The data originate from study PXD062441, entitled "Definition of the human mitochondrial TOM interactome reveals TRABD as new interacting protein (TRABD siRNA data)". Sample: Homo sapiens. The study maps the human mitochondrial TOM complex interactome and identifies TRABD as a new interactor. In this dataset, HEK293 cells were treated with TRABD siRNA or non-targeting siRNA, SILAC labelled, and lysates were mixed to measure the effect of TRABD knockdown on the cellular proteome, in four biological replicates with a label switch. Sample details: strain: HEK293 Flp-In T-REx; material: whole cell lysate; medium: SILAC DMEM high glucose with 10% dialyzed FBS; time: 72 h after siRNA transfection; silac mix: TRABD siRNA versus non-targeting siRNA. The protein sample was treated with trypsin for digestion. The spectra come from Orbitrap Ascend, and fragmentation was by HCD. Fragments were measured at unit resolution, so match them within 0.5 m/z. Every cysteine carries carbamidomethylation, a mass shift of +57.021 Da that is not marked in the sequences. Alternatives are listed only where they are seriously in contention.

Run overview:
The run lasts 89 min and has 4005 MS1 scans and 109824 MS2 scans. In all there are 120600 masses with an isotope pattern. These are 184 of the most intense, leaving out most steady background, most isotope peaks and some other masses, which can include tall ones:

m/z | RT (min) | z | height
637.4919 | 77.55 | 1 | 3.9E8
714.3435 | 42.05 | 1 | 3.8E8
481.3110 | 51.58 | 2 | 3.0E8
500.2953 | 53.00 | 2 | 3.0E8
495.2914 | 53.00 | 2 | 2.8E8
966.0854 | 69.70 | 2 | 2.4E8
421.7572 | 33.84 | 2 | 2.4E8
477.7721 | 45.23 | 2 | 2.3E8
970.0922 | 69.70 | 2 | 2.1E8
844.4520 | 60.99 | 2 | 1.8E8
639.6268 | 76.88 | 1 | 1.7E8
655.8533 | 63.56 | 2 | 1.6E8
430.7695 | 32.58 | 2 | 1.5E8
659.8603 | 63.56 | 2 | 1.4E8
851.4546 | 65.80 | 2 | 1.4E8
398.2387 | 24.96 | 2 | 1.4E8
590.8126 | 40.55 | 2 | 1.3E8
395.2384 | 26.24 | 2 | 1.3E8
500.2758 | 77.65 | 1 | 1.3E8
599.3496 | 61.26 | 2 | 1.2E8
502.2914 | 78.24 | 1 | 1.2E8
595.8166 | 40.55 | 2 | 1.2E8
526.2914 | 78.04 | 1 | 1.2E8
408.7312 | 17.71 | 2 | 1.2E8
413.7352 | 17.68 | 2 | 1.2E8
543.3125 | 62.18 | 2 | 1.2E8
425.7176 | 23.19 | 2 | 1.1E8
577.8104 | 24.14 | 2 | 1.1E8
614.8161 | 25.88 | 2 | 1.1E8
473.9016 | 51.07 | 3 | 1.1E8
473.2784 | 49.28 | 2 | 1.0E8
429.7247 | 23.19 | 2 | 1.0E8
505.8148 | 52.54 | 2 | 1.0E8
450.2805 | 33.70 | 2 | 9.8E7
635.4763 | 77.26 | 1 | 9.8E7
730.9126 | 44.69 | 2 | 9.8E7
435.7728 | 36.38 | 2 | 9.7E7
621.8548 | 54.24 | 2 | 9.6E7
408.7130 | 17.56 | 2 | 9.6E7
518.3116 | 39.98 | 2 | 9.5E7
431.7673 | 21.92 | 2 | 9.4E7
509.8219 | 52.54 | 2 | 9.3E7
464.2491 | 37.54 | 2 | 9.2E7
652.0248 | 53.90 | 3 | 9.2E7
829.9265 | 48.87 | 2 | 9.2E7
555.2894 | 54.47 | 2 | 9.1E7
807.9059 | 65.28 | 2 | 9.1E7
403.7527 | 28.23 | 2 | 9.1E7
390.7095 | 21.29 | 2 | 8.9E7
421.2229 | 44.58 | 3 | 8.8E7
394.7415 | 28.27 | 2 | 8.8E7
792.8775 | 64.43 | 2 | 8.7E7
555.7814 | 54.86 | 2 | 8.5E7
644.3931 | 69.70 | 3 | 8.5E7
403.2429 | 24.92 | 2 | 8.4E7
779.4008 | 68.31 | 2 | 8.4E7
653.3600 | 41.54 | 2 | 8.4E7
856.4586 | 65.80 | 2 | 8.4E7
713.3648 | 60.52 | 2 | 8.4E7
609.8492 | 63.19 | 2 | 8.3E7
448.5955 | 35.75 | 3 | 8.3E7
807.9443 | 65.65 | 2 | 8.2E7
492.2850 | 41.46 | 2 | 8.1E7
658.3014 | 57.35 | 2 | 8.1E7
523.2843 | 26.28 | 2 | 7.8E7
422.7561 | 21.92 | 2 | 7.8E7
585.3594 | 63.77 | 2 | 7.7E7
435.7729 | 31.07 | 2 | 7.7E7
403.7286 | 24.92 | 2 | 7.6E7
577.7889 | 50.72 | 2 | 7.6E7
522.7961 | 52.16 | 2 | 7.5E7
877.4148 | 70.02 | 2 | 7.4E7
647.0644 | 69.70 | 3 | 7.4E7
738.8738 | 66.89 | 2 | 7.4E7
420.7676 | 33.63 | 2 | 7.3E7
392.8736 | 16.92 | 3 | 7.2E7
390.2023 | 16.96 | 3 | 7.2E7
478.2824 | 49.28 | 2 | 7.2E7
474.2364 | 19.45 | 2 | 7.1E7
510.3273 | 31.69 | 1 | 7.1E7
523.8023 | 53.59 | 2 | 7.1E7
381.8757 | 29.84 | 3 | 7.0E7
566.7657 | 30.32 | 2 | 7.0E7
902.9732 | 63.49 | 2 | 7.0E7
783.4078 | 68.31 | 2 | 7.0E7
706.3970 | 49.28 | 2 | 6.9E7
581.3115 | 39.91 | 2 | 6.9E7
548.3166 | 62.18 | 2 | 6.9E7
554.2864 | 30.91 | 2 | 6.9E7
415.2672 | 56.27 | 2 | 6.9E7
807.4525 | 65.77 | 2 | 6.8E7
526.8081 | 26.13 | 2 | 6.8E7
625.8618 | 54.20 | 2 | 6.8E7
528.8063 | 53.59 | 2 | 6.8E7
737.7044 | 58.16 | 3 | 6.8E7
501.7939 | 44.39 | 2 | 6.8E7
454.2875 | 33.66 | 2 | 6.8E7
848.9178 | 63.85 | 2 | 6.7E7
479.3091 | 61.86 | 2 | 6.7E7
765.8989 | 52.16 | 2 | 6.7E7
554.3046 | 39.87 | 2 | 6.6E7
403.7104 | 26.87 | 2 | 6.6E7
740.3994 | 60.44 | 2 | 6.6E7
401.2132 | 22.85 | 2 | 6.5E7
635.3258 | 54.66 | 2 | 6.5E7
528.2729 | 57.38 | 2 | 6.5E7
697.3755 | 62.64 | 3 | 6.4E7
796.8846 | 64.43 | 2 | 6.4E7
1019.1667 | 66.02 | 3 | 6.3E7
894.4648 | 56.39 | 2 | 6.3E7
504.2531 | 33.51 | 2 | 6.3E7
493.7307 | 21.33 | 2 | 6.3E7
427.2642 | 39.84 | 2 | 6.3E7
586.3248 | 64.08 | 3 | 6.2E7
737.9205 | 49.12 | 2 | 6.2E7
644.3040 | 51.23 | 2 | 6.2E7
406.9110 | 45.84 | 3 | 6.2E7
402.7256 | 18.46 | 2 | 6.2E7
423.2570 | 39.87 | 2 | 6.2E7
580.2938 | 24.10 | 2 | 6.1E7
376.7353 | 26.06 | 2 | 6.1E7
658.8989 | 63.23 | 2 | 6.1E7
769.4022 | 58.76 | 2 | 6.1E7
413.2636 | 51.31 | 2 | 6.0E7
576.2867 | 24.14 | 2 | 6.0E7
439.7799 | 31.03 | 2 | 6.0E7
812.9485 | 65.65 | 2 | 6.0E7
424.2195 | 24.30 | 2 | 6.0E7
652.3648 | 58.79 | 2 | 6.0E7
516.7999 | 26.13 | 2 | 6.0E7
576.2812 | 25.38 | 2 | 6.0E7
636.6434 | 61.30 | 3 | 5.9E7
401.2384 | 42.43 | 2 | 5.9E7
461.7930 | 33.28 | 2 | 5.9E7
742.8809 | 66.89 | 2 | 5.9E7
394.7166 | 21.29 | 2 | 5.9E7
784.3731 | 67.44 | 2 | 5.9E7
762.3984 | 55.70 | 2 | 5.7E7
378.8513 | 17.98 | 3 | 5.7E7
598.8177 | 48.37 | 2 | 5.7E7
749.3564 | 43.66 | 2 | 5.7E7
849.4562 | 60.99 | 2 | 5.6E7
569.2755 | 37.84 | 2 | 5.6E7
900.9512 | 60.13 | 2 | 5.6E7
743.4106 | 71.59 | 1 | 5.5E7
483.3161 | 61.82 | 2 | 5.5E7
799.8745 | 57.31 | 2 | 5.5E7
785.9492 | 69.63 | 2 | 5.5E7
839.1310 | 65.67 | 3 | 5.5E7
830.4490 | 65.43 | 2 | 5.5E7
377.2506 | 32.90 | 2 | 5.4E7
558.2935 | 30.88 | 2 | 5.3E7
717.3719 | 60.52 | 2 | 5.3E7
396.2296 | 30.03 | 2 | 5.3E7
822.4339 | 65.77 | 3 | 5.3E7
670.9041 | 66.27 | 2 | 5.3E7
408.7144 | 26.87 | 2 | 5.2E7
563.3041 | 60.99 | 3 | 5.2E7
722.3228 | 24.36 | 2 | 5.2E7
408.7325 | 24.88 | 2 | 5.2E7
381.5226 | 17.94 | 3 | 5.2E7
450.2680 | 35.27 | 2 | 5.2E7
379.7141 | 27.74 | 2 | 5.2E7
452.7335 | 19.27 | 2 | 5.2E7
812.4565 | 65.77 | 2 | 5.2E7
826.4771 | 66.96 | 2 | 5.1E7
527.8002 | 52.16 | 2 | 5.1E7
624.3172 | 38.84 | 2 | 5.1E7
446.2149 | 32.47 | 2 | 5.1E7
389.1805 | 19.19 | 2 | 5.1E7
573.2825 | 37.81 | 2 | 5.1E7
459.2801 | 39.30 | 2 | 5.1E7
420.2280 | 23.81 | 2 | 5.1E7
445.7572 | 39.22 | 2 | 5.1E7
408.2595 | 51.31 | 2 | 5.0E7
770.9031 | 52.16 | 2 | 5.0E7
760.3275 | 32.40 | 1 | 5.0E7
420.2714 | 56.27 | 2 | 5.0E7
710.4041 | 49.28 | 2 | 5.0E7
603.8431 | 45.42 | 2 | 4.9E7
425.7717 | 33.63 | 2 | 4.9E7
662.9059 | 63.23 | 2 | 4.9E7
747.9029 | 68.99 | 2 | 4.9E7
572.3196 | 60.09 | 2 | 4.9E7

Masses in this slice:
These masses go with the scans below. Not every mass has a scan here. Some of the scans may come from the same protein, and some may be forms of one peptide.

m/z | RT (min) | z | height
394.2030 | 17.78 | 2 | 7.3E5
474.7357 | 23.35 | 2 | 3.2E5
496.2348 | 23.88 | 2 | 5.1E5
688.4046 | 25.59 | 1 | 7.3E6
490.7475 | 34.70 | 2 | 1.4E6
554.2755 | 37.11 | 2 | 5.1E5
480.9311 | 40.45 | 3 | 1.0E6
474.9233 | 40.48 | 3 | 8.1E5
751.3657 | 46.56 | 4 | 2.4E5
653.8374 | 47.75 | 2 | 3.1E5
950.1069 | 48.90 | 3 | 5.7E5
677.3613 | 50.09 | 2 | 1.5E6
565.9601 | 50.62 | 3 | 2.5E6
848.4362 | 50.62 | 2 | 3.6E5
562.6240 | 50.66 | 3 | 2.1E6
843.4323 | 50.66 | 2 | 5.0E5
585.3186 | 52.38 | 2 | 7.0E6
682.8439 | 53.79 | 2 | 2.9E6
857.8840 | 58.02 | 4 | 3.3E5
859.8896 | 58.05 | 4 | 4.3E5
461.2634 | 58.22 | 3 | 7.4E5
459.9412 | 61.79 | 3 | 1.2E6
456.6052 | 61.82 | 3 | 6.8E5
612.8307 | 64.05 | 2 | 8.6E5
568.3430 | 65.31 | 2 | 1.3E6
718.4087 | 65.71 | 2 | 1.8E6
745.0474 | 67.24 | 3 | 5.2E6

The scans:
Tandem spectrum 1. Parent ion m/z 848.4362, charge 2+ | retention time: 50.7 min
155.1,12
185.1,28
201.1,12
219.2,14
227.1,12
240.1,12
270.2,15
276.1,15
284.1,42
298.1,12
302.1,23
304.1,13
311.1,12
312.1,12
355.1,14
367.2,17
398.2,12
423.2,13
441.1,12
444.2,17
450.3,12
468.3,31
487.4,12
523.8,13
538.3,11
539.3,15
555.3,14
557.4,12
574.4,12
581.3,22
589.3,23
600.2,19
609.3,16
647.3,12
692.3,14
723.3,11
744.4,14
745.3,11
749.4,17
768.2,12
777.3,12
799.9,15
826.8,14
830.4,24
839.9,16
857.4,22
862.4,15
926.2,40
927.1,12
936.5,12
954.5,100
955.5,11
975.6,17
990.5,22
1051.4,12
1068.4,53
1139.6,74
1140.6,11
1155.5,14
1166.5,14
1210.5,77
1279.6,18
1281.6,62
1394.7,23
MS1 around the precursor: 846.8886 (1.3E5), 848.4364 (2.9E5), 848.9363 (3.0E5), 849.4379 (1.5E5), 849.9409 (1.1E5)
Assigned peaks: 185.1 -> y1 +R(+10); 600.2 -> y4 +HYD; 744.4 -> y6 +SG; 857.4 -> y7 +I; 954.5 -> y8 +P; 1068.4 -> y9 +N; 1139.6 -> y10 +A; 1210.5 -> y11 +A; 1281.6 -> y12 +A; 1394.7 -> y13 +L; 302.1 -> b3 +TSI; 557.4 -> b6 +LAA; 936.5 -> y8-H2O; 284.1 -> b3-H2O; 468.3 -> b5-H2O; 539.3 -> b6-H2O; 955.5 -> y8 13C; 1140.6 -> y10 13C
Putative peptide: TSILAAANPISGHYDR(+10) - near certain, 99%
From: DNA replication licensing factor MCM6 (MCM6, Q14566)

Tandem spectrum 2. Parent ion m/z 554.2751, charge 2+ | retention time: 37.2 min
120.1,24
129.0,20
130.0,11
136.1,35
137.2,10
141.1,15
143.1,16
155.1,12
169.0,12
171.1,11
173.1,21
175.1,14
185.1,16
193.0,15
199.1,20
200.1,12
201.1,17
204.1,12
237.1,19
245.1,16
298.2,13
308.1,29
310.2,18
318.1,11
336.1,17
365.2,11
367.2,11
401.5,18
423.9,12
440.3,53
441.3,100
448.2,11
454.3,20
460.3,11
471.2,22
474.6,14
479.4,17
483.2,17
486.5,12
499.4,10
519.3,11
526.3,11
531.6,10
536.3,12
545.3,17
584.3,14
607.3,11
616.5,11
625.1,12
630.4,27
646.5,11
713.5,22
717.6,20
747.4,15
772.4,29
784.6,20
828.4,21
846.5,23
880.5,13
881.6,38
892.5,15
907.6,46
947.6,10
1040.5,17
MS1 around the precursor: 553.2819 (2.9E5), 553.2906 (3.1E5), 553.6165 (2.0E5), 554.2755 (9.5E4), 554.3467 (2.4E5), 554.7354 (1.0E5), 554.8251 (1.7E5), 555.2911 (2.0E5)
Assigned peaks: 185.1 -> y1 +R(+10); 298.2 -> y2 +I; 483.2 -> y4 +GQ; 630.4 -> y5 +F; 907.6 -> y8 +GGY; 454.3 -> y8^2; 201.1 -> b2 +AE; 625.1 -> b6; 607.3 -> b6-H2O; 173.1 -> a2; 545.3 -> prec-H2O^2; 120.1 -> F immonium; 136.1 -> Y immonium
Putative peptide: AEGGYFGQIR(+10) - near certain, 99%
From: THO complex subunit 2 (THOC2, Q8NI27)

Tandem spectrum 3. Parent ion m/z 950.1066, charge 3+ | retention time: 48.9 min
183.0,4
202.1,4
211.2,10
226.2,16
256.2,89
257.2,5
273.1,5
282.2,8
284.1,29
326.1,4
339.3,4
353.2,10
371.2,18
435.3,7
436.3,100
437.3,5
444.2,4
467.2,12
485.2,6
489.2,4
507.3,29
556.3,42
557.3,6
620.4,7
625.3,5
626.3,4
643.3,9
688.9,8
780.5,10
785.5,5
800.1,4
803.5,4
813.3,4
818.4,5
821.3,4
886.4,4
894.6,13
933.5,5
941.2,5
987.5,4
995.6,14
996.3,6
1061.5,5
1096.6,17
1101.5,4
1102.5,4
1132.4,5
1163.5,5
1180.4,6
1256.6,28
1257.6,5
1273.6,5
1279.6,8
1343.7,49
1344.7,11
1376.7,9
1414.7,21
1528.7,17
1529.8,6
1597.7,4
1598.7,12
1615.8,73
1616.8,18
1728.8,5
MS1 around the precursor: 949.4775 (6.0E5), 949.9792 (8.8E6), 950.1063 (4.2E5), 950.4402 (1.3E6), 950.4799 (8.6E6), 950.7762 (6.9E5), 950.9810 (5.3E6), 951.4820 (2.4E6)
Assigned peaks: 444.2 -> y4; 818.4 -> y8; 933.5 -> y9 +D; 467.2 -> y9^2; 1061.5 -> y10 +Q; 1132.4 -> y11 +A; 1279.6 -> y12 +F; 1376.7 -> y13 +P; 688.9 -> y13^2; 886.4 -> b8; 785.5 -> b14^2; 894.6 -> b16^2 +FA; 273.1 -> y2-NH3; 1728.8 -> y16-H2O
Putative peptide: SEPVKEESSELEQPFAQDTSSVGPDR - very likely, 90%
From: Scaffold attachment factor B1 (SAFB, Q15424) (or a close relative)

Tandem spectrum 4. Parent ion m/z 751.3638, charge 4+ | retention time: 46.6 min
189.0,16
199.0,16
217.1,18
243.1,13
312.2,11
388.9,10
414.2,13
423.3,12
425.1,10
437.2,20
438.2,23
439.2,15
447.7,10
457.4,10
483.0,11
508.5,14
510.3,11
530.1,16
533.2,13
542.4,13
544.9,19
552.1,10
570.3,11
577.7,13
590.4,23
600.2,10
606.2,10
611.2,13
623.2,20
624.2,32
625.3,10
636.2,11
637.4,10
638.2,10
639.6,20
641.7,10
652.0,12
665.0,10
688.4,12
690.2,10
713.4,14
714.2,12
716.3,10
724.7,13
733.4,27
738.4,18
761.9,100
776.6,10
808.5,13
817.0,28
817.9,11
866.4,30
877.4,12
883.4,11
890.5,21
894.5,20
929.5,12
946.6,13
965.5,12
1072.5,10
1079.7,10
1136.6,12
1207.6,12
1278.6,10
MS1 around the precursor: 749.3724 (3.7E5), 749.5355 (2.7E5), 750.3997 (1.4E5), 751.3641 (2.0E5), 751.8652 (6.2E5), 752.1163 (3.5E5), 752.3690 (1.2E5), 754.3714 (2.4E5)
Assigned peaks: 533.2 -> y4; 590.4 -> y5 +G; 776.6 -> y7 +SV; 388.9 -> y7^2; 1079.7 -> y10 +DTS; 1207.6 -> y11 +Q; 1278.6 -> y12 +A; 713.4 -> y13^2 +F; 761.9 -> y14^2 +P; 890.5 -> y16^2 +EQ; 217.1 -> b2 +SE; 894.5 -> b8; 946.6 -> y9-H2O; 877.4 -> b8-NH3; 866.4 -> a8
Putative peptide: SEPVK(+8)EESSELEQPFAQDTSSVGPDR(+10)K(+8) - near certain, 99%
From: Scaffold attachment factor B1 (SAFB, Q15424) (or a close relative)

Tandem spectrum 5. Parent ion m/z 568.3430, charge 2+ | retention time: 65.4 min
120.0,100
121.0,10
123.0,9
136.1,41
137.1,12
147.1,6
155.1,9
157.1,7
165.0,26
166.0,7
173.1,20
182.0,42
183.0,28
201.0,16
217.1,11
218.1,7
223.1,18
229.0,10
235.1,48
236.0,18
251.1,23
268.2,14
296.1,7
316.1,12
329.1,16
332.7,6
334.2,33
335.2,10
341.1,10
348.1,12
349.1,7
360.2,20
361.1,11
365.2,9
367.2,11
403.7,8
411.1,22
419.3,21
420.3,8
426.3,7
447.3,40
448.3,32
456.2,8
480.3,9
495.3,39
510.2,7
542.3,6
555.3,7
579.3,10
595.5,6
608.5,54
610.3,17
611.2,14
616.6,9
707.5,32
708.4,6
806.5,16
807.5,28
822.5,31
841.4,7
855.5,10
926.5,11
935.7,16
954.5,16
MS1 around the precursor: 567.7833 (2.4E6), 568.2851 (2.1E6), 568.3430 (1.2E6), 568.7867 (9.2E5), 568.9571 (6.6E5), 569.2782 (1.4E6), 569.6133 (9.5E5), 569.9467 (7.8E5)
Assigned peaks: 155.1 -> y1 +K(+8); 268.2 -> y2 +L; 367.2 -> y3 +V; 495.3 -> y5 +GA; 608.5 -> y6 +L; 707.5 -> y7 +V; 822.5 -> y8 +D; 935.7 -> y9 +L; 201.0 -> b2 +EA; 296.1 -> b3-H2O; 411.1 -> b4-H2O; 510.2 -> b5-H2O; 173.1 -> a2; 708.4 -> y7 13C
Putative peptide: EALDVLGAVLK(+8) - near certain, 99%
From: Small ribosomal subunit protein mS27 (MRPS27, Q92552)

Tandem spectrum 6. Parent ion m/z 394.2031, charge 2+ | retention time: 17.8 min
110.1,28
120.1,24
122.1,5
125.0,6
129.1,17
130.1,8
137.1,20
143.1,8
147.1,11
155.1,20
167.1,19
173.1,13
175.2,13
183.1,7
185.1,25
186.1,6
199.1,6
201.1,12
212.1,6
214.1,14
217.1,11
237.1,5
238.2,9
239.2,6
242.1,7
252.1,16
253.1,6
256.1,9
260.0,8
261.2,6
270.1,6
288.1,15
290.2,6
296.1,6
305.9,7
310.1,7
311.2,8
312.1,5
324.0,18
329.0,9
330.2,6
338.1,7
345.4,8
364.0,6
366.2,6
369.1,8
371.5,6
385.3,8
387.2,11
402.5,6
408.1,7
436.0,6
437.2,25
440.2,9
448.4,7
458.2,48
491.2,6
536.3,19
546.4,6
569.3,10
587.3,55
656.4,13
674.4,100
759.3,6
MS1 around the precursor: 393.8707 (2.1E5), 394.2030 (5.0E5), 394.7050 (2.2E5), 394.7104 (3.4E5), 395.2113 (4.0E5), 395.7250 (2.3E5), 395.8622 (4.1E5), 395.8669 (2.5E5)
Assigned peaks: 185.1 -> y1 +R(+10); 256.1 -> y2 +A; 387.2 -> y3 +M; 458.2 -> y4 +A; 587.3 -> y5 +E; 674.4 -> y6 +S; 201.1 -> b2 +LS; 330.2 -> b3 +E; 167.1 -> y1-H2O; 238.2 -> y2-H2O; 369.1 -> y3-H2O; 569.3 -> y5-H2O; 183.1 -> b2-H2O; 173.1 -> a2; 385.3 -> prec-H2O^2
Putative peptide: LSEAMAR(+10) - near certain, 99%
From: DNA replication licensing factor MCM6 (MCM6, Q14566)

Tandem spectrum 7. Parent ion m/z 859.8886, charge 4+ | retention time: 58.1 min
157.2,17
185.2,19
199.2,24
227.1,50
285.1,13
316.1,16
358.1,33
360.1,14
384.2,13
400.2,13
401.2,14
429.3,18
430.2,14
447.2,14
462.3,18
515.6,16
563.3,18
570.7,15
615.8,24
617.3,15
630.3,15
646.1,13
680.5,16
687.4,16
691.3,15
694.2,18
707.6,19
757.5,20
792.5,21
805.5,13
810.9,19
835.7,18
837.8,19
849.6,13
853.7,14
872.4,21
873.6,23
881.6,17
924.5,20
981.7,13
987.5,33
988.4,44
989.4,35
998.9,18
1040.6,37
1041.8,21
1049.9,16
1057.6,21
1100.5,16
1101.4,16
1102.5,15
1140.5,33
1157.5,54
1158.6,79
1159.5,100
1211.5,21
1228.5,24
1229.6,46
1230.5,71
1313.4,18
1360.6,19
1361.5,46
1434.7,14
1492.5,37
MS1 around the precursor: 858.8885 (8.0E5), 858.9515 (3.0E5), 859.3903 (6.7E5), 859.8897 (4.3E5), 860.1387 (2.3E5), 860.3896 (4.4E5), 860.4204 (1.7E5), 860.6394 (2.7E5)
Assigned peaks: 924.5 -> y9; 1140.5 -> y11 +SE; 1211.5 -> y12 +A; 1040.6 -> y20^2; 694.2 -> y20^3; 185.2 -> b2 +LA; 687.4 -> b6; 157.2 -> a2; 792.5 -> b14^2 or y23^3
Putative peptide: LAEEEDLFDSAHPEEGDLDLASESTAHAQSSK(+8) - very likely, 85%
From: Scaffold attachment factor B1 (SAFB, Q15424) (or a close relative)

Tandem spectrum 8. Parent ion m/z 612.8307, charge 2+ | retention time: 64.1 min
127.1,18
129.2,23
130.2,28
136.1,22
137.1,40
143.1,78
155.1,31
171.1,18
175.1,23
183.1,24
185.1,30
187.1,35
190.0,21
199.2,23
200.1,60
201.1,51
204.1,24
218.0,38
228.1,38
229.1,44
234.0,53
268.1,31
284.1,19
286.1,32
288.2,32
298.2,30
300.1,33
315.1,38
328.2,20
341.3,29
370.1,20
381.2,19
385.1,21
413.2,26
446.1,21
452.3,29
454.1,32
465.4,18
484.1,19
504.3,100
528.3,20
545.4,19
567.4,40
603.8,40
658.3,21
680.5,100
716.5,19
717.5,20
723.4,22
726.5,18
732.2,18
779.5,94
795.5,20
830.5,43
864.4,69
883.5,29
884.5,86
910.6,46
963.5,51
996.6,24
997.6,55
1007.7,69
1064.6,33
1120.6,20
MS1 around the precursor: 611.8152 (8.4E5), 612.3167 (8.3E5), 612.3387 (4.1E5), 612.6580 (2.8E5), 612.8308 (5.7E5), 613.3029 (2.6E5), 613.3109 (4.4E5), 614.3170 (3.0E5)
Assigned peaks: 155.1 -> y1 +K(+8); 381.2 -> y3 +LI; 452.3 -> y4 +A; 567.4 -> y5 +D; 284.1 -> y5^2; 680.5 -> y6 +L; 779.5 -> y7 +V; 910.6 -> y8 +M; 1007.7 -> y9 +P; 504.3 -> y9^2; 1064.6 -> y10 +G; 218.0 -> b2 +CG; 315.1 -> b3 +P; 446.1 -> b4 +M; 545.4 -> b5 +V; 658.3 -> b6 +L; 137.1 -> y1-H2O; 200.1 -> b2-H2O; 190.0 -> a2; 603.8 -> prec-H2O^2
Putative peptide: CGPMVLDALIK(+8) - near certain, 99%
From: Succinate dehydrogenase [ubiquinone] iron-sulfur subunit, mitochondrial (SDHB, P21912)

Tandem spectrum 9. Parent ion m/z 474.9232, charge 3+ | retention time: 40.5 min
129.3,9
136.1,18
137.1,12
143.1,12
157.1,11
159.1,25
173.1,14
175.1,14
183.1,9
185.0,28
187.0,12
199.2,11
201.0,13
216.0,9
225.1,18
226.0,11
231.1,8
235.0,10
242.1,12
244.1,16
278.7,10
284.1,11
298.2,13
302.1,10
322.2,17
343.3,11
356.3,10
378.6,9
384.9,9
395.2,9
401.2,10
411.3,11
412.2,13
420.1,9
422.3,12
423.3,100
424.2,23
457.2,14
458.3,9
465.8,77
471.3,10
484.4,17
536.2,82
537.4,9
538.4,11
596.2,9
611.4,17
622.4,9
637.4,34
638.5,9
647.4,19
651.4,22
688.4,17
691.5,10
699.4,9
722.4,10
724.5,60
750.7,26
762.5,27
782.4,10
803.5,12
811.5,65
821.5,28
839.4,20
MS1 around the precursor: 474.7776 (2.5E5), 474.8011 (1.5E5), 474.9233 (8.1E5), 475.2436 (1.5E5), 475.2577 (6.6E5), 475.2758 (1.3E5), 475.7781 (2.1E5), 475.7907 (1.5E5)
Assigned peaks: 175.1 -> y1 +R; 322.2 -> y2 +F; 423.3 -> y3 +T; 536.2 -> y4 +L; 637.4 -> y5 +T; 724.5 -> y6 +S; 839.4 -> y7 +D; 242.1 -> b2 +IK; 356.3 -> b3 +N; 699.4 -> b6 +EVD; 157.1 -> y1-H2O; 424.2 -> y3 13C; 537.4 -> y4 13C; 638.5 -> y5 13C
Putative peptide: IKNEVDSTLTFR - near certain, 99%
From: Succinate dehydrogenase [ubiquinone] iron-sulfur subunit, mitochondrial (SDHB, P21912)

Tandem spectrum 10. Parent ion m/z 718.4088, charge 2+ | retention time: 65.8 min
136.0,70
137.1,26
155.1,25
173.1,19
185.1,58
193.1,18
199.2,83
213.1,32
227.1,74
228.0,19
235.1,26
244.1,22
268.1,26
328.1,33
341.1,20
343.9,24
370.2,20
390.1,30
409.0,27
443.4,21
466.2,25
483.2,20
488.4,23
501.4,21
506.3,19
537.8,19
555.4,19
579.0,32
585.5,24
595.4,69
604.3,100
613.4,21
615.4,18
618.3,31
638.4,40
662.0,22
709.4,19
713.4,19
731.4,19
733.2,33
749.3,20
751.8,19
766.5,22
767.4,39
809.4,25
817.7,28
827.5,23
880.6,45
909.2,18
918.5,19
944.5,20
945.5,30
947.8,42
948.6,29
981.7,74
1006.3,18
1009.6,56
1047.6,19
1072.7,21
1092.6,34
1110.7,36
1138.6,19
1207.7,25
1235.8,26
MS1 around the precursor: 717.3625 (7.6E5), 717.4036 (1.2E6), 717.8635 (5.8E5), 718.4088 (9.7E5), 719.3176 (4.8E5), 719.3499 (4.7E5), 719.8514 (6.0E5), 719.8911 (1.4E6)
Assigned peaks: 155.1 -> y1 +K(+8); 268.1 -> y2 +I; 638.4 -> y6; 767.4 -> y7 +E; 880.6 -> y8 +L; 981.7 -> y9 +T; 1110.7 -> y10 +E; 1207.7 -> y11 +P; 604.3 -> y11^2; 662.0 -> y12^2 +D; 709.4 -> prec-H2O^2
Putative peptide: LDPETLESLGLIK(+8) - near certain, 99%
From: THO complex subunit 2 (THOC2, Q8NI27)

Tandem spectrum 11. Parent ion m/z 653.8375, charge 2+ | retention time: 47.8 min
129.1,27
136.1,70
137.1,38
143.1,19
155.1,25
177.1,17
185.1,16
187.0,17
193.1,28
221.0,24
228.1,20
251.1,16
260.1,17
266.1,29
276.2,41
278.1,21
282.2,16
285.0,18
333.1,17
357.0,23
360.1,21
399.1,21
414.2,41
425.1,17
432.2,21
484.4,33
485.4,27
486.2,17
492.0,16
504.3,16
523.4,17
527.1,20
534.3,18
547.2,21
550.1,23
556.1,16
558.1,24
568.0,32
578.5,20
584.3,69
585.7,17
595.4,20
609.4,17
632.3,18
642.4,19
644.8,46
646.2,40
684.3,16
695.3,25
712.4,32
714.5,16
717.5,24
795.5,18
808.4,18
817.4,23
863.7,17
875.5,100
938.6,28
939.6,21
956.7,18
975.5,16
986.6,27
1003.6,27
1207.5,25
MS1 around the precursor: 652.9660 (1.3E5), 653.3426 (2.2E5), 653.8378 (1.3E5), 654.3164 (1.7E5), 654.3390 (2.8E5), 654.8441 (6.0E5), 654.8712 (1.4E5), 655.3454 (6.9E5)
Assigned peaks: 155.1 -> y1 +K(+8); 414.2 -> y3 +MQ; 584.3 -> y5 +GI; 712.4 -> y6 +Q; 357.0 -> y6^2; 875.5 -> y7 +Y; 1003.6 -> y8 +Q; 1207.5 -> y10 +GF; 432.2 -> b4; 595.4 -> b5 +Y; 266.1 -> y2-NH3; 986.6 -> y8-NH3; 129.1 -> a2; 276.2 -> a3; 695.3 -> y6-NH3 or a6; 644.8 -> prec-H2O^2; 136.1 -> Y immonium
Putative peptide: VGFQYQGIMQK(+8) - near certain, 99%
From: YLP motif-containing protein 1 (YLPM1, P49750)

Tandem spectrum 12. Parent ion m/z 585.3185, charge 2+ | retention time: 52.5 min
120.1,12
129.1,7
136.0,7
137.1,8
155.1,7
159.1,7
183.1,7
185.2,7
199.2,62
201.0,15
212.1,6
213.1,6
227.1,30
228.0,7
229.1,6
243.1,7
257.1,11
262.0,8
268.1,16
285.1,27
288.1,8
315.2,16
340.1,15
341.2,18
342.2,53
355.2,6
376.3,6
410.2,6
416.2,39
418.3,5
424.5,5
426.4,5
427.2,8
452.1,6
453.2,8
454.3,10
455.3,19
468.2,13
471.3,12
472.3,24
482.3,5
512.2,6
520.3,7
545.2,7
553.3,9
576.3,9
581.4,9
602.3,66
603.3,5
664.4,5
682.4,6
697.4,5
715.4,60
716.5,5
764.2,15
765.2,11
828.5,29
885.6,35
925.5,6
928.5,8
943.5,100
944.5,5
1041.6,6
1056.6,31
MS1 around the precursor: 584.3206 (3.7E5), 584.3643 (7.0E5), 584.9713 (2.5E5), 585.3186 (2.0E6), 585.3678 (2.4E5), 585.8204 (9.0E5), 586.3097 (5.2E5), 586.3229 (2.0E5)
Assigned peaks: 155.1 -> y1 +K(+8); 315.2 -> y2 +C; 416.2 -> y3 +T; 545.2 -> y4 +E; 602.3 -> y5 +G; 715.4 -> y6 +L; 828.5 -> y7 +I; 943.5 -> y8 +D; 472.3 -> y8^2; 1056.6 -> y9 +L; 227.1 -> b2 +IL; 342.2 -> b3 +D; 455.3 -> b4 +I; 137.1 -> y1-H2O; 697.4 -> y6-H2O; 925.5 -> y8-H2O; 199.2 -> a2; 576.3 -> prec-H2O^2; 603.3 -> y5 13C; 716.5 -> y6 13C; 944.5 -> y8 13C
Putative peptide: ILDILGETCK(+8) - near certain, 99%
From: Scaffold attachment factor B1 (SAFB, Q15424) (or a close relative)

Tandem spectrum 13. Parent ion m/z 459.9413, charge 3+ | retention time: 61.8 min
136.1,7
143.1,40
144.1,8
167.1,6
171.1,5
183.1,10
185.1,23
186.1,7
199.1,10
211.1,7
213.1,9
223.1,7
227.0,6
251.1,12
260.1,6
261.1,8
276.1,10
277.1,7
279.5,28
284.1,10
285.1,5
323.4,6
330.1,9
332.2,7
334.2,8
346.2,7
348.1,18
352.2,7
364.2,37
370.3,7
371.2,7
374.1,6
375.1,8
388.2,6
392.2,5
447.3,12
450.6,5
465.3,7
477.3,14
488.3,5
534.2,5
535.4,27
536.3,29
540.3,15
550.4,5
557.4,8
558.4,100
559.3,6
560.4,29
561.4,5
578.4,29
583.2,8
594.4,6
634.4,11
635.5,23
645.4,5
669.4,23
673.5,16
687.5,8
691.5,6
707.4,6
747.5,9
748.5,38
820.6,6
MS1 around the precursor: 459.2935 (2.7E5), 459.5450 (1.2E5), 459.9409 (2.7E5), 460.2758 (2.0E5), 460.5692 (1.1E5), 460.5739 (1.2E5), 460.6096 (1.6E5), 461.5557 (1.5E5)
Assigned peaks: 185.1 -> y1 +R(+10); 348.1 -> y2 +Y; 558.4 -> y4 +PL; 687.5 -> y5 +E; 364.2 -> b3 +LIH; 477.3 -> b4 +I; 578.4 -> b5 +T; 691.5 -> b6 +I; 820.6 -> b7 +E; 167.1 -> y1-H2O; 330.1 -> y2-H2O; 540.3 -> y4-H2O; 669.4 -> y5-H2O; 560.4 -> b5-H2O; 673.5 -> b6-H2O; 199.1 -> a2; 136.1 -> Y immonium; 559.3 -> y4 13C; 561.4 -> b5-H2O 13C
Putative peptide: LIHITIEPLYR(+10) - near certain, 99%
From: THO complex subunit 2 (THOC2, Q8NI27)

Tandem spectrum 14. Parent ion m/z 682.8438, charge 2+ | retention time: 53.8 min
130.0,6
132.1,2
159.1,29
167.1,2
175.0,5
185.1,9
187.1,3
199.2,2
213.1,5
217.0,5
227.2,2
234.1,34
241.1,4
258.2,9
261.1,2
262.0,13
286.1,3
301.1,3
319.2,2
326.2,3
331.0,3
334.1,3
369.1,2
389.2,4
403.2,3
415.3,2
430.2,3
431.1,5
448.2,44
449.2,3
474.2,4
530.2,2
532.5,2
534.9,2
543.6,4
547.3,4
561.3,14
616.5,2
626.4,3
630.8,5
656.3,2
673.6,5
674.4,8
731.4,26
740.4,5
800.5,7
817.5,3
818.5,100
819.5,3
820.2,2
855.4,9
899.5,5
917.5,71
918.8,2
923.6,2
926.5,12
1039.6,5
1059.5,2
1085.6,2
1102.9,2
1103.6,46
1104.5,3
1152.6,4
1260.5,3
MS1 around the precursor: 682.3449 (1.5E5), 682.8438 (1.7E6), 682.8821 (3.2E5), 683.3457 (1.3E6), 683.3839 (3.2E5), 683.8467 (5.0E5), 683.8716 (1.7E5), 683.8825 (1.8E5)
Assigned peaks: 185.1 -> y1 +R(+10); 286.1 -> y2 +T; 474.2 -> y4 +ST; 561.3 -> y5 +S; 731.4 -> y7 +GL; 818.5 -> y8 +S; 917.5 -> y9 +V; 1103.6 -> y10 +W; 262.0 -> b2 +NF; 448.2 -> b3 +W; 547.3 -> b4 +V; 167.1 -> y1-H2O; 369.1 -> y3-H2O; 656.3 -> y6-H2O; 800.5 -> y8-H2O; 899.5 -> y9-H2O; 1085.6 -> y10-H2O; 430.2 -> b3-H2O; 431.1 -> b3-NH3; 530.2 -> b4-NH3; 234.1 -> a2; 1152.6 -> a11; 159.1 -> W immonium; 449.2 -> b3 13C; 819.5 -> y8 13C; 1104.5 -> y10 13C
Putative peptide: NFWVSGLSSTTR(+10) - near certain, 99%
From: Scaffold attachment factor B1 (SAFB, Q15424)

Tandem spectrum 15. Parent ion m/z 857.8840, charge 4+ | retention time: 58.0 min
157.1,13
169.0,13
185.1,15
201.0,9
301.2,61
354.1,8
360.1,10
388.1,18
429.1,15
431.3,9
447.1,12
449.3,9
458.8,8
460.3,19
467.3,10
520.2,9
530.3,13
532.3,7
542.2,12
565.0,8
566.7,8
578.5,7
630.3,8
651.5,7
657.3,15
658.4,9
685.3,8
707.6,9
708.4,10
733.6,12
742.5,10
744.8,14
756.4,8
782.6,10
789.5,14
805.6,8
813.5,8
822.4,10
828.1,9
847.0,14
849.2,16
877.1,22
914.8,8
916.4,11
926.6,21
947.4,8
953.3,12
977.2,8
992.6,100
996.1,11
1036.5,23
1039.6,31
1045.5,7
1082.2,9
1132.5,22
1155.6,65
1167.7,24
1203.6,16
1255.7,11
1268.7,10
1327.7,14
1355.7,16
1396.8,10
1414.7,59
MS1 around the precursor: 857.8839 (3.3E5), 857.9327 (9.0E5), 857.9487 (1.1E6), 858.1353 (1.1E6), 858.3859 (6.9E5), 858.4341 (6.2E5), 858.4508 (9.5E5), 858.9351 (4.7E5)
Relative to scan 7, this peptide measures about 8.02 Da lighter. The peaks in common include that scan's b2. Moved by the same mass, divided by the ion's charge: that scan's y9 to 916.4, y11 to 1132.5, y12 to 1203.6, y20^2 to 1036.5.
Assigned peaks: 449.3 -> y4; 520.2 -> y5 +A; 657.3 -> y6 +H; 916.4 -> y9 +STA; 458.8 -> y9^2; 1045.5 -> y10 +E; 1132.5 -> y11 +S; 566.7 -> y11^2; 1203.6 -> y12 +A; 1036.5 -> y20^2; 953.3 -> y27^3; 1082.2 -> y30^3 +EEE; 185.1 -> b2 +LA; 947.4 -> b8; 431.3 -> y4-H2O; 1414.7 -> y14-NH3; 157.1 -> a2
Putative peptide: LAEEEDLFDSAHPEEGDLDLASESTAHAQSSK - near certain, 99%
From: Scaffold attachment factor B1 (SAFB, Q15424) (or a close relative)

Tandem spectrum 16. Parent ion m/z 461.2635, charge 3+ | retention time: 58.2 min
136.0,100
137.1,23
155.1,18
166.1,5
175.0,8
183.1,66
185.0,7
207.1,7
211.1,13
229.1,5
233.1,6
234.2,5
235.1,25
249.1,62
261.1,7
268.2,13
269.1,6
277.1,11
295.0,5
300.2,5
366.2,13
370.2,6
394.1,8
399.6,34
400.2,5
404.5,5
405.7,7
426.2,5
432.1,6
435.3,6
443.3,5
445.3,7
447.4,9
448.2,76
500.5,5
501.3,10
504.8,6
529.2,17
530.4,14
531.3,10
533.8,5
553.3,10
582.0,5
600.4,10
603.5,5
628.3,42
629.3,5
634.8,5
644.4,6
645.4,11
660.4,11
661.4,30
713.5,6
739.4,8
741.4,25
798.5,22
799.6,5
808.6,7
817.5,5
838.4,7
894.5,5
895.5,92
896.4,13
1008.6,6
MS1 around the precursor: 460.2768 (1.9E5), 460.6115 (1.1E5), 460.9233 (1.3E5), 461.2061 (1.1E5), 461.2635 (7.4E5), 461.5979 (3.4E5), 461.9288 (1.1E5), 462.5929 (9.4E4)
Assigned peaks: 155.1 -> y1 +K(+8); 268.2 -> y2 +I; 530.4 -> y4 +YV; 661.4 -> y5 +M; 798.5 -> y6 +H; 399.6 -> y6^2; 895.5 -> y7 +P; 448.2 -> y7^2; 1008.6 -> y8 +L; 504.8 -> y8^2; 553.3 -> y9^2 +P; 634.8 -> y10^2 +Y; 277.1 -> b2 +IY; 644.4 -> y5-NH3; 249.1 -> a2; 136.0 -> Y immonium; 799.6 -> y6 13C; 896.4 -> y7 13C
Putative peptide: IYPLPHMYVIK(+8) - near certain, 99%
From: Succinate dehydrogenase [ubiquinone] iron-sulfur subunit, mitochondrial (SDHB, P21912)

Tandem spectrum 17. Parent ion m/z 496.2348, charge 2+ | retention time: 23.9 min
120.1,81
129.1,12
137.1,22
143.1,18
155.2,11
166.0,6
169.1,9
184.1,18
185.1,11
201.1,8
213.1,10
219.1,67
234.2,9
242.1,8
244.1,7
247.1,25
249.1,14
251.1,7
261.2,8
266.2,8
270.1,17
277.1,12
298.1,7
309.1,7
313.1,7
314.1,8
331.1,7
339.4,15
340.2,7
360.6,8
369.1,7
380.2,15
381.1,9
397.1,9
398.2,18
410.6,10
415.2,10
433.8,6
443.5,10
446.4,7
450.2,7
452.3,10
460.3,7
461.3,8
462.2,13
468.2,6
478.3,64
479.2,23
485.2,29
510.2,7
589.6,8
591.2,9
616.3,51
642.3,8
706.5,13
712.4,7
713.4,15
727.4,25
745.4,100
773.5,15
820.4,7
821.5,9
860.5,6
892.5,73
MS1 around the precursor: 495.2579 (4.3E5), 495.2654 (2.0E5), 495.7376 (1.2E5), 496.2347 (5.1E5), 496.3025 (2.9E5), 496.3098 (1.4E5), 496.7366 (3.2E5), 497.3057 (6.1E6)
Assigned peaks: 155.2 -> y1 +K(+8); 270.1 -> y2 +D; 398.2 -> y3 +Q; 485.2 -> y4 +S; 616.3 -> y5 +M; 745.4 -> y6 +E; 892.5 -> y7 +F; 247.1 -> b2 +VF; 137.1 -> y1-H2O; 380.2 -> y3-H2O; 468.2 -> y4-NH3; 727.4 -> y6-H2O; 820.4 -> b7-NH3; 219.1 -> a2; 120.1 -> F immonium
Putative peptide: VFEMSQDK(+8) - near certain, 99%
From: DNA replication licensing factor MCM6 (MCM6, Q14566)

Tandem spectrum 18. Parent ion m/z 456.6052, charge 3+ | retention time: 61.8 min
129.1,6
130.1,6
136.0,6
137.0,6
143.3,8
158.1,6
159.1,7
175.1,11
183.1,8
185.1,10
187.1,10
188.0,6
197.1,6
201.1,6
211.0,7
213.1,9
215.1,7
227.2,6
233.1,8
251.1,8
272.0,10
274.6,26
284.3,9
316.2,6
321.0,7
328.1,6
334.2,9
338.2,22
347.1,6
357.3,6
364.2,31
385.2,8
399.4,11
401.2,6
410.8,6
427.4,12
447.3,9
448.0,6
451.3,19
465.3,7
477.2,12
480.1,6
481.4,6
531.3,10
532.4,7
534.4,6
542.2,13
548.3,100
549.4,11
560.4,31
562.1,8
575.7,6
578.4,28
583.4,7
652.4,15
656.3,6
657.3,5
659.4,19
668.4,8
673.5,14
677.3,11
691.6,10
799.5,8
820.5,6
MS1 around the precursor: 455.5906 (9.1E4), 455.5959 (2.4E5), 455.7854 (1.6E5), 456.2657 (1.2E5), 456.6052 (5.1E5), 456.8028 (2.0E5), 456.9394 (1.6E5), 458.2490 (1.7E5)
Against scan 13, the neutral mass is about 10.01 Da lighter. The peaks in common include scan 13's b3, b4, b5, b6 and b7. Moved by the same mass: scan 13's y1 to 175.1, y2 to 338.2, y4 to 548.3, y5 to 677.3.
Assigned peaks: 175.1 -> y1 +R; 338.2 -> y2 +Y; 451.3 -> y3 +L; 548.3 -> y4 +P; 677.3 -> y5 +E; 227.2 -> b2 +LI; 364.2 -> b3 +H; 477.2 -> b4 +I; 578.4 -> b5 +T; 691.6 -> b6 +I; 820.5 -> b7 +E; 410.8 -> b7^2; 158.1 -> y1-NH3; 531.3 -> y4-NH3; 659.4 -> y5-H2O; 560.4 -> b5-H2O; 136.0 -> Y immonium; 549.4 -> y4 13C
Putative peptide: LIHITIEPLYR - near certain, 99%
From: THO complex subunit 2 (THOC2, Q8NI27)

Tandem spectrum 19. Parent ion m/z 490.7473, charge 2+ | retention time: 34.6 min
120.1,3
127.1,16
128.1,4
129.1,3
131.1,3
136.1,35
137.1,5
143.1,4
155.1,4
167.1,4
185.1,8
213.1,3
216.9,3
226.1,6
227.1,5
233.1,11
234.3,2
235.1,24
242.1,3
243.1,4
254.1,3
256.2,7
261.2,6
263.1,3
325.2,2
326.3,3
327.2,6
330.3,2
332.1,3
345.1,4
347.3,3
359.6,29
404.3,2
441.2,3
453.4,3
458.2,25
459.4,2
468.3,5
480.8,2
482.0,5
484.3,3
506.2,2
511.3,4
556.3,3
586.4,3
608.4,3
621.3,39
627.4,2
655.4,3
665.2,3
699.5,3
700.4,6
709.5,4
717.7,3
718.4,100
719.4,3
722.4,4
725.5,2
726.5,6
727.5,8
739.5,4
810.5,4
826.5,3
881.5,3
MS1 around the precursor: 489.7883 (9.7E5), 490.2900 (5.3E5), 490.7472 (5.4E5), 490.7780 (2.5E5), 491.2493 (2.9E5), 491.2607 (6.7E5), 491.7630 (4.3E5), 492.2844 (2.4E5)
Assigned peaks: 185.1 -> y1 +R(+10); 345.1 -> y2 +C; 458.2 -> y3 +L; 621.3 -> y4 +Y; 718.4 -> y5 +P; 359.6 -> y5^2; 881.5 -> y6 +Y; 263.1 -> b2 +VY; 327.2 -> y2-H2O; 235.1 -> a2; 332.1 -> a3; 136.1 -> Y immonium; 459.4 -> y3 13C; 719.4 -> y5 13C
Putative peptide: VYPYLCR(+10) - near certain, 99%
From: DNA replication licensing factor MCM6 (MCM6, Q14566)

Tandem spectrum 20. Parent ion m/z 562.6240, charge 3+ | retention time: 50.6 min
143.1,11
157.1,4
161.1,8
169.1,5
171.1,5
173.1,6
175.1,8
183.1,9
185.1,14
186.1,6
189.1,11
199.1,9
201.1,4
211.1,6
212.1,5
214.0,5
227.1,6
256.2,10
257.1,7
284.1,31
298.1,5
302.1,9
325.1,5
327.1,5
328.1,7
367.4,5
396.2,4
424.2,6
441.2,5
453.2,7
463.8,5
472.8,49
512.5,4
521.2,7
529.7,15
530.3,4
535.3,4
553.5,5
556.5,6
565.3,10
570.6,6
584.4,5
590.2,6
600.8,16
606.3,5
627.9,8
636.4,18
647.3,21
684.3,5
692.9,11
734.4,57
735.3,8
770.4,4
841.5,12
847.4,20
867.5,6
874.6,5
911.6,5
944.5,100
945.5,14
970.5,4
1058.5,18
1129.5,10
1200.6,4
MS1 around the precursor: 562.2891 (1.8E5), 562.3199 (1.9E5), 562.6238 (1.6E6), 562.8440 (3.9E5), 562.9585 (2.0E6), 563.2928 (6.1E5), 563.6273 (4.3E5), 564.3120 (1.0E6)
Compared with scan 1, this peptide measures about 10.01 Da lighter. Shared peaks include scan 1's b3. Moved by the same mass: scan 1's y1 to 175.1, y4 to 590.2, y6 to 734.4, y7 to 847.4, y8 to 944.5.
Assigned peaks: 175.1 -> y1 +R; 453.2 -> y3 +YD; 227.1 -> y3^2; 590.2 -> y4 +H; 647.3 -> y5 +G; 734.4 -> y6 +S; 847.4 -> y7 +I; 424.2 -> y7^2; 944.5 -> y8 +P; 472.8 -> y8^2; 1058.5 -> y9 +N; 529.7 -> y9^2; 1129.5 -> y10 +A; 565.3 -> y10^2; 1200.6 -> y11 +A; 600.8 -> y11^2; 636.4 -> y12^2 +A; 692.9 -> y13^2 +L; 189.1 -> b2 +TS; 302.1 -> b3 +I; 157.1 -> y1-H2O; 171.1 -> b2-H2O; 284.1 -> b3-H2O; 161.1 -> a2; 735.3 -> y6 13C; 945.5 -> y8 13C
Putative peptide: TSILAAANPISGHYDR - near certain, 99%
From: DNA replication licensing factor MCM6 (MCM6, Q14566)

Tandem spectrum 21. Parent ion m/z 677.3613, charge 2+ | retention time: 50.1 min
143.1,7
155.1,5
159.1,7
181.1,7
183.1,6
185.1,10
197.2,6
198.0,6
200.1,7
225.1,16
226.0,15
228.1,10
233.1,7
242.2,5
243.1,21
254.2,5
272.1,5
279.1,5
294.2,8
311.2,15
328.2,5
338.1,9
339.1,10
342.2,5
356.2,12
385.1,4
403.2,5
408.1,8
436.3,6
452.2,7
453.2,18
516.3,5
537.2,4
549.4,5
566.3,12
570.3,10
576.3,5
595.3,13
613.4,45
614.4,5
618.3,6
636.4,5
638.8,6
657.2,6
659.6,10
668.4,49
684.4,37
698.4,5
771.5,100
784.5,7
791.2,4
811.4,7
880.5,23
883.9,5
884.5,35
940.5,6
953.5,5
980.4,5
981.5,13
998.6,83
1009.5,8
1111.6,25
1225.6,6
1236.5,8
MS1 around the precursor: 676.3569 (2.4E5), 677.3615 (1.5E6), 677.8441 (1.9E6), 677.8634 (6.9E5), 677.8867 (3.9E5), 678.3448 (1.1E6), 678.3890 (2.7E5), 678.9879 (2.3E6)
Assigned peaks: 185.1 -> y1 +R(+10); 272.1 -> y2 +S; 403.2 -> y3 +M; 516.3 -> y4 +I; 613.4 -> y5 +P; 684.4 -> y6 +A; 771.5 -> y7 +S; 884.5 -> y8 +L; 998.6 -> y9 +N; 1111.6 -> y10 +I; 1225.6 -> y11 +N; 243.1 -> b2 +QN; 356.2 -> b3 +I; 254.2 -> y2-H2O; 385.1 -> y3-H2O; 595.3 -> y5-H2O; 981.5 -> y9-NH3; 225.1 -> b2-H2O; 338.1 -> b3-H2O; 339.1 -> b3-NH3; 452.2 -> b4-H2O; 453.2 -> b4-NH3; 566.3 -> b5-NH3; 328.2 -> a3; 668.4 -> prec-H2O^2; 614.4 -> y5 13C
Putative peptide: QNINLSAPIMSR(+10) - near certain, 99%
From: DNA replication licensing factor MCM6 (MCM6, Q14566)

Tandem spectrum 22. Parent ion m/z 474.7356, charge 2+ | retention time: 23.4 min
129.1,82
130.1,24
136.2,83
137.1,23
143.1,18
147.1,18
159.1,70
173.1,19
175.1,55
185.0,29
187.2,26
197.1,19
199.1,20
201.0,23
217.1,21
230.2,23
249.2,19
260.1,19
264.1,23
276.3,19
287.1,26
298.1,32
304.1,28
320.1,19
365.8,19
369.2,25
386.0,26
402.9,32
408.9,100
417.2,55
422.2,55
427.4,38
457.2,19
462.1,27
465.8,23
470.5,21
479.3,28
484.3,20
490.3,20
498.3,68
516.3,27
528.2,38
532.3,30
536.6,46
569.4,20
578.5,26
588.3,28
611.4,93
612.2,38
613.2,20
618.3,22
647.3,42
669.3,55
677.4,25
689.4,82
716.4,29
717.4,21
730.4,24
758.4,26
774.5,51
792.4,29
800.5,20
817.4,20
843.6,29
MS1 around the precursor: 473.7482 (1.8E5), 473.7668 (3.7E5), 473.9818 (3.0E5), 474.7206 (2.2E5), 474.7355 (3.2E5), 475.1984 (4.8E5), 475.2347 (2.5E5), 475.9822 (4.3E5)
Assigned peaks: 185.0 -> y1 +R(+10); 369.2 -> y3 +SP; 498.3 -> y4 +E; 611.4 -> y5 +L; 774.5 -> y6 +Y; 175.1 -> b2 +SS; 320.1 -> b3-H2O; 147.1 -> a2; 465.8 -> prec-H2O^2; 136.2 -> Y immonium
Putative peptide: SSYLESPR(+10) - likely, 80%
From: YLP motif-containing protein 1 (YLPM1, P49750), if the peptide is right

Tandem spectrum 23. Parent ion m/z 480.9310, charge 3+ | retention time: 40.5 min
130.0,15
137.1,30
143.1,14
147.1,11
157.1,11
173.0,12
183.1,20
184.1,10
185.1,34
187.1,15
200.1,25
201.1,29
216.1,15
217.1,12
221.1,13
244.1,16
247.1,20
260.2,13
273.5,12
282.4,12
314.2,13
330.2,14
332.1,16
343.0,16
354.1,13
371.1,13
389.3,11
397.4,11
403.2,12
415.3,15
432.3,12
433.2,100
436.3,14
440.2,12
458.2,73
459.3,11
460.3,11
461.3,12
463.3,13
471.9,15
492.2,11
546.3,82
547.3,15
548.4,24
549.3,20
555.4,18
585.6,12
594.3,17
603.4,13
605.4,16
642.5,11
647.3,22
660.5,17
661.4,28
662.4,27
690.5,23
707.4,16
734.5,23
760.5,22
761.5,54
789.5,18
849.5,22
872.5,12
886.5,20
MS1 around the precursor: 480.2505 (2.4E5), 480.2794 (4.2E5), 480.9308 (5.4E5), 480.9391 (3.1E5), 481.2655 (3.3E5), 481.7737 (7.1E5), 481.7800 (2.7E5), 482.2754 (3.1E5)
Assigned peaks: 185.1 -> y1 +R(+10); 332.1 -> y2 +F; 433.2 -> y3 +T; 546.3 -> y4 +L; 647.3 -> y5 +T; 849.5 -> y7 +DS; 707.4 -> b6; 354.1 -> b6^2; 555.4 -> b10^2; 314.2 -> y2-H2O; 547.3 -> y4 13C
Putative peptide: IK(+8)NEVDSTLTFR(+10) - near certain, 99%
From: Succinate dehydrogenase [ubiquinone] iron-sulfur subunit, mitochondrial (SDHB, P21912)

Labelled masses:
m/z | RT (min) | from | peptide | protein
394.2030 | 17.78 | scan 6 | LSEAMAR(+10) | MCM6
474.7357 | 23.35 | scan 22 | SSYLESPR(+10) (uncertain) | YLPM1, if the peptide is right
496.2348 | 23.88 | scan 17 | VFEMSQDK(+8) | MCM6
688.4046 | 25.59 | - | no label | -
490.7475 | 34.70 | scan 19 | VYPYLCR(+10) | MCM6
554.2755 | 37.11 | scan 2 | AEGGYFGQIR(+10) | THOC2
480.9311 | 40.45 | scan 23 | IK(+8)NEVDSTLTFR(+10) | SDHB
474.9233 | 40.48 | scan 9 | IKNEVDSTLTFR | SDHB
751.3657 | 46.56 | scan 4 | SEPVK(+8)EESSELEQPFAQDTSSVGPDR(+10)K(+8) | SAFB (or a close relative)
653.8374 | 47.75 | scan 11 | VGFQYQGIMQK(+8) | YLPM1
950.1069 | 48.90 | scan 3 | SEPVKEESSELEQPFAQDTSSVGPDR | SAFB (or a close relative)
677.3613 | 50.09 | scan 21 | QNINLSAPIMSR(+10) | MCM6
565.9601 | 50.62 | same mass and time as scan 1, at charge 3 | TSILAAANPISGHYDR(+10) | MCM6
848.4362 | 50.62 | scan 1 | TSILAAANPISGHYDR(+10) | MCM6
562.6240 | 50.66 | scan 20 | TSILAAANPISGHYDR | MCM6
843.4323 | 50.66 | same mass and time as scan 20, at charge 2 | TSILAAANPISGHYDR | MCM6
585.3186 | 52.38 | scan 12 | ILDILGETCK(+8) | SAFB (or a close relative)
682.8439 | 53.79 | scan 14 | NFWVSGLSSTTR(+10) | SAFB
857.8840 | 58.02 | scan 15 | LAEEEDLFDSAHPEEGDLDLASESTAHAQSSK | SAFB (or a close relative)
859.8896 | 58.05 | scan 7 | LAEEEDLFDSAHPEEGDLDLASESTAHAQSSK(+8) | SAFB (or a close relative)
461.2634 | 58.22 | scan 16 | IYPLPHMYVIK(+8) | SDHB
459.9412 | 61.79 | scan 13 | LIHITIEPLYR(+10) | THOC2
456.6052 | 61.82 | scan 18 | LIHITIEPLYR | THOC2
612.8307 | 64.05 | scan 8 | CGPMVLDALIK(+8) | SDHB
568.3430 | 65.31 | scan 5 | EALDVLGAVLK(+8) | MRPS27
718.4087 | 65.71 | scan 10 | LDPETLESLGLIK(+8) | THOC2
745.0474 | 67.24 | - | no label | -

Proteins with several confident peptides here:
- Scans 1, 6, 17, 19, 20 and 21: 5 peptides of DNA replication licensing factor MCM6 (MCM6, Q14566). These scans cover residues 86-92, 337-344, 497-512, 518-529 and 627-633 of its 821 residues.
- Scans 2, 10, 13 and 18: 3 peptides of THO complex subunit 2 (THOC2, Q8NI27). These scans cover residues 127-139, 386-396 and 711-720 of its 1593 residues.
- Scans 3, 4, 7, 12, 14 and 15: 5 peptides of Scaffold attachment factor B1 (SAFB, Q15424). These scans cover residues 217-285 and 407-418 of its 915 residues. 4 of the peptides could also come from a close relative.
- Scans 8, 9, 16 and 23: 3 peptides of Succinate dehydrogenase [ubiquinone] iron-sulfur subunit, mitochondrial (SDHB, P21912). These scans cover residues 68-90 and 127-137 of its 280 residues.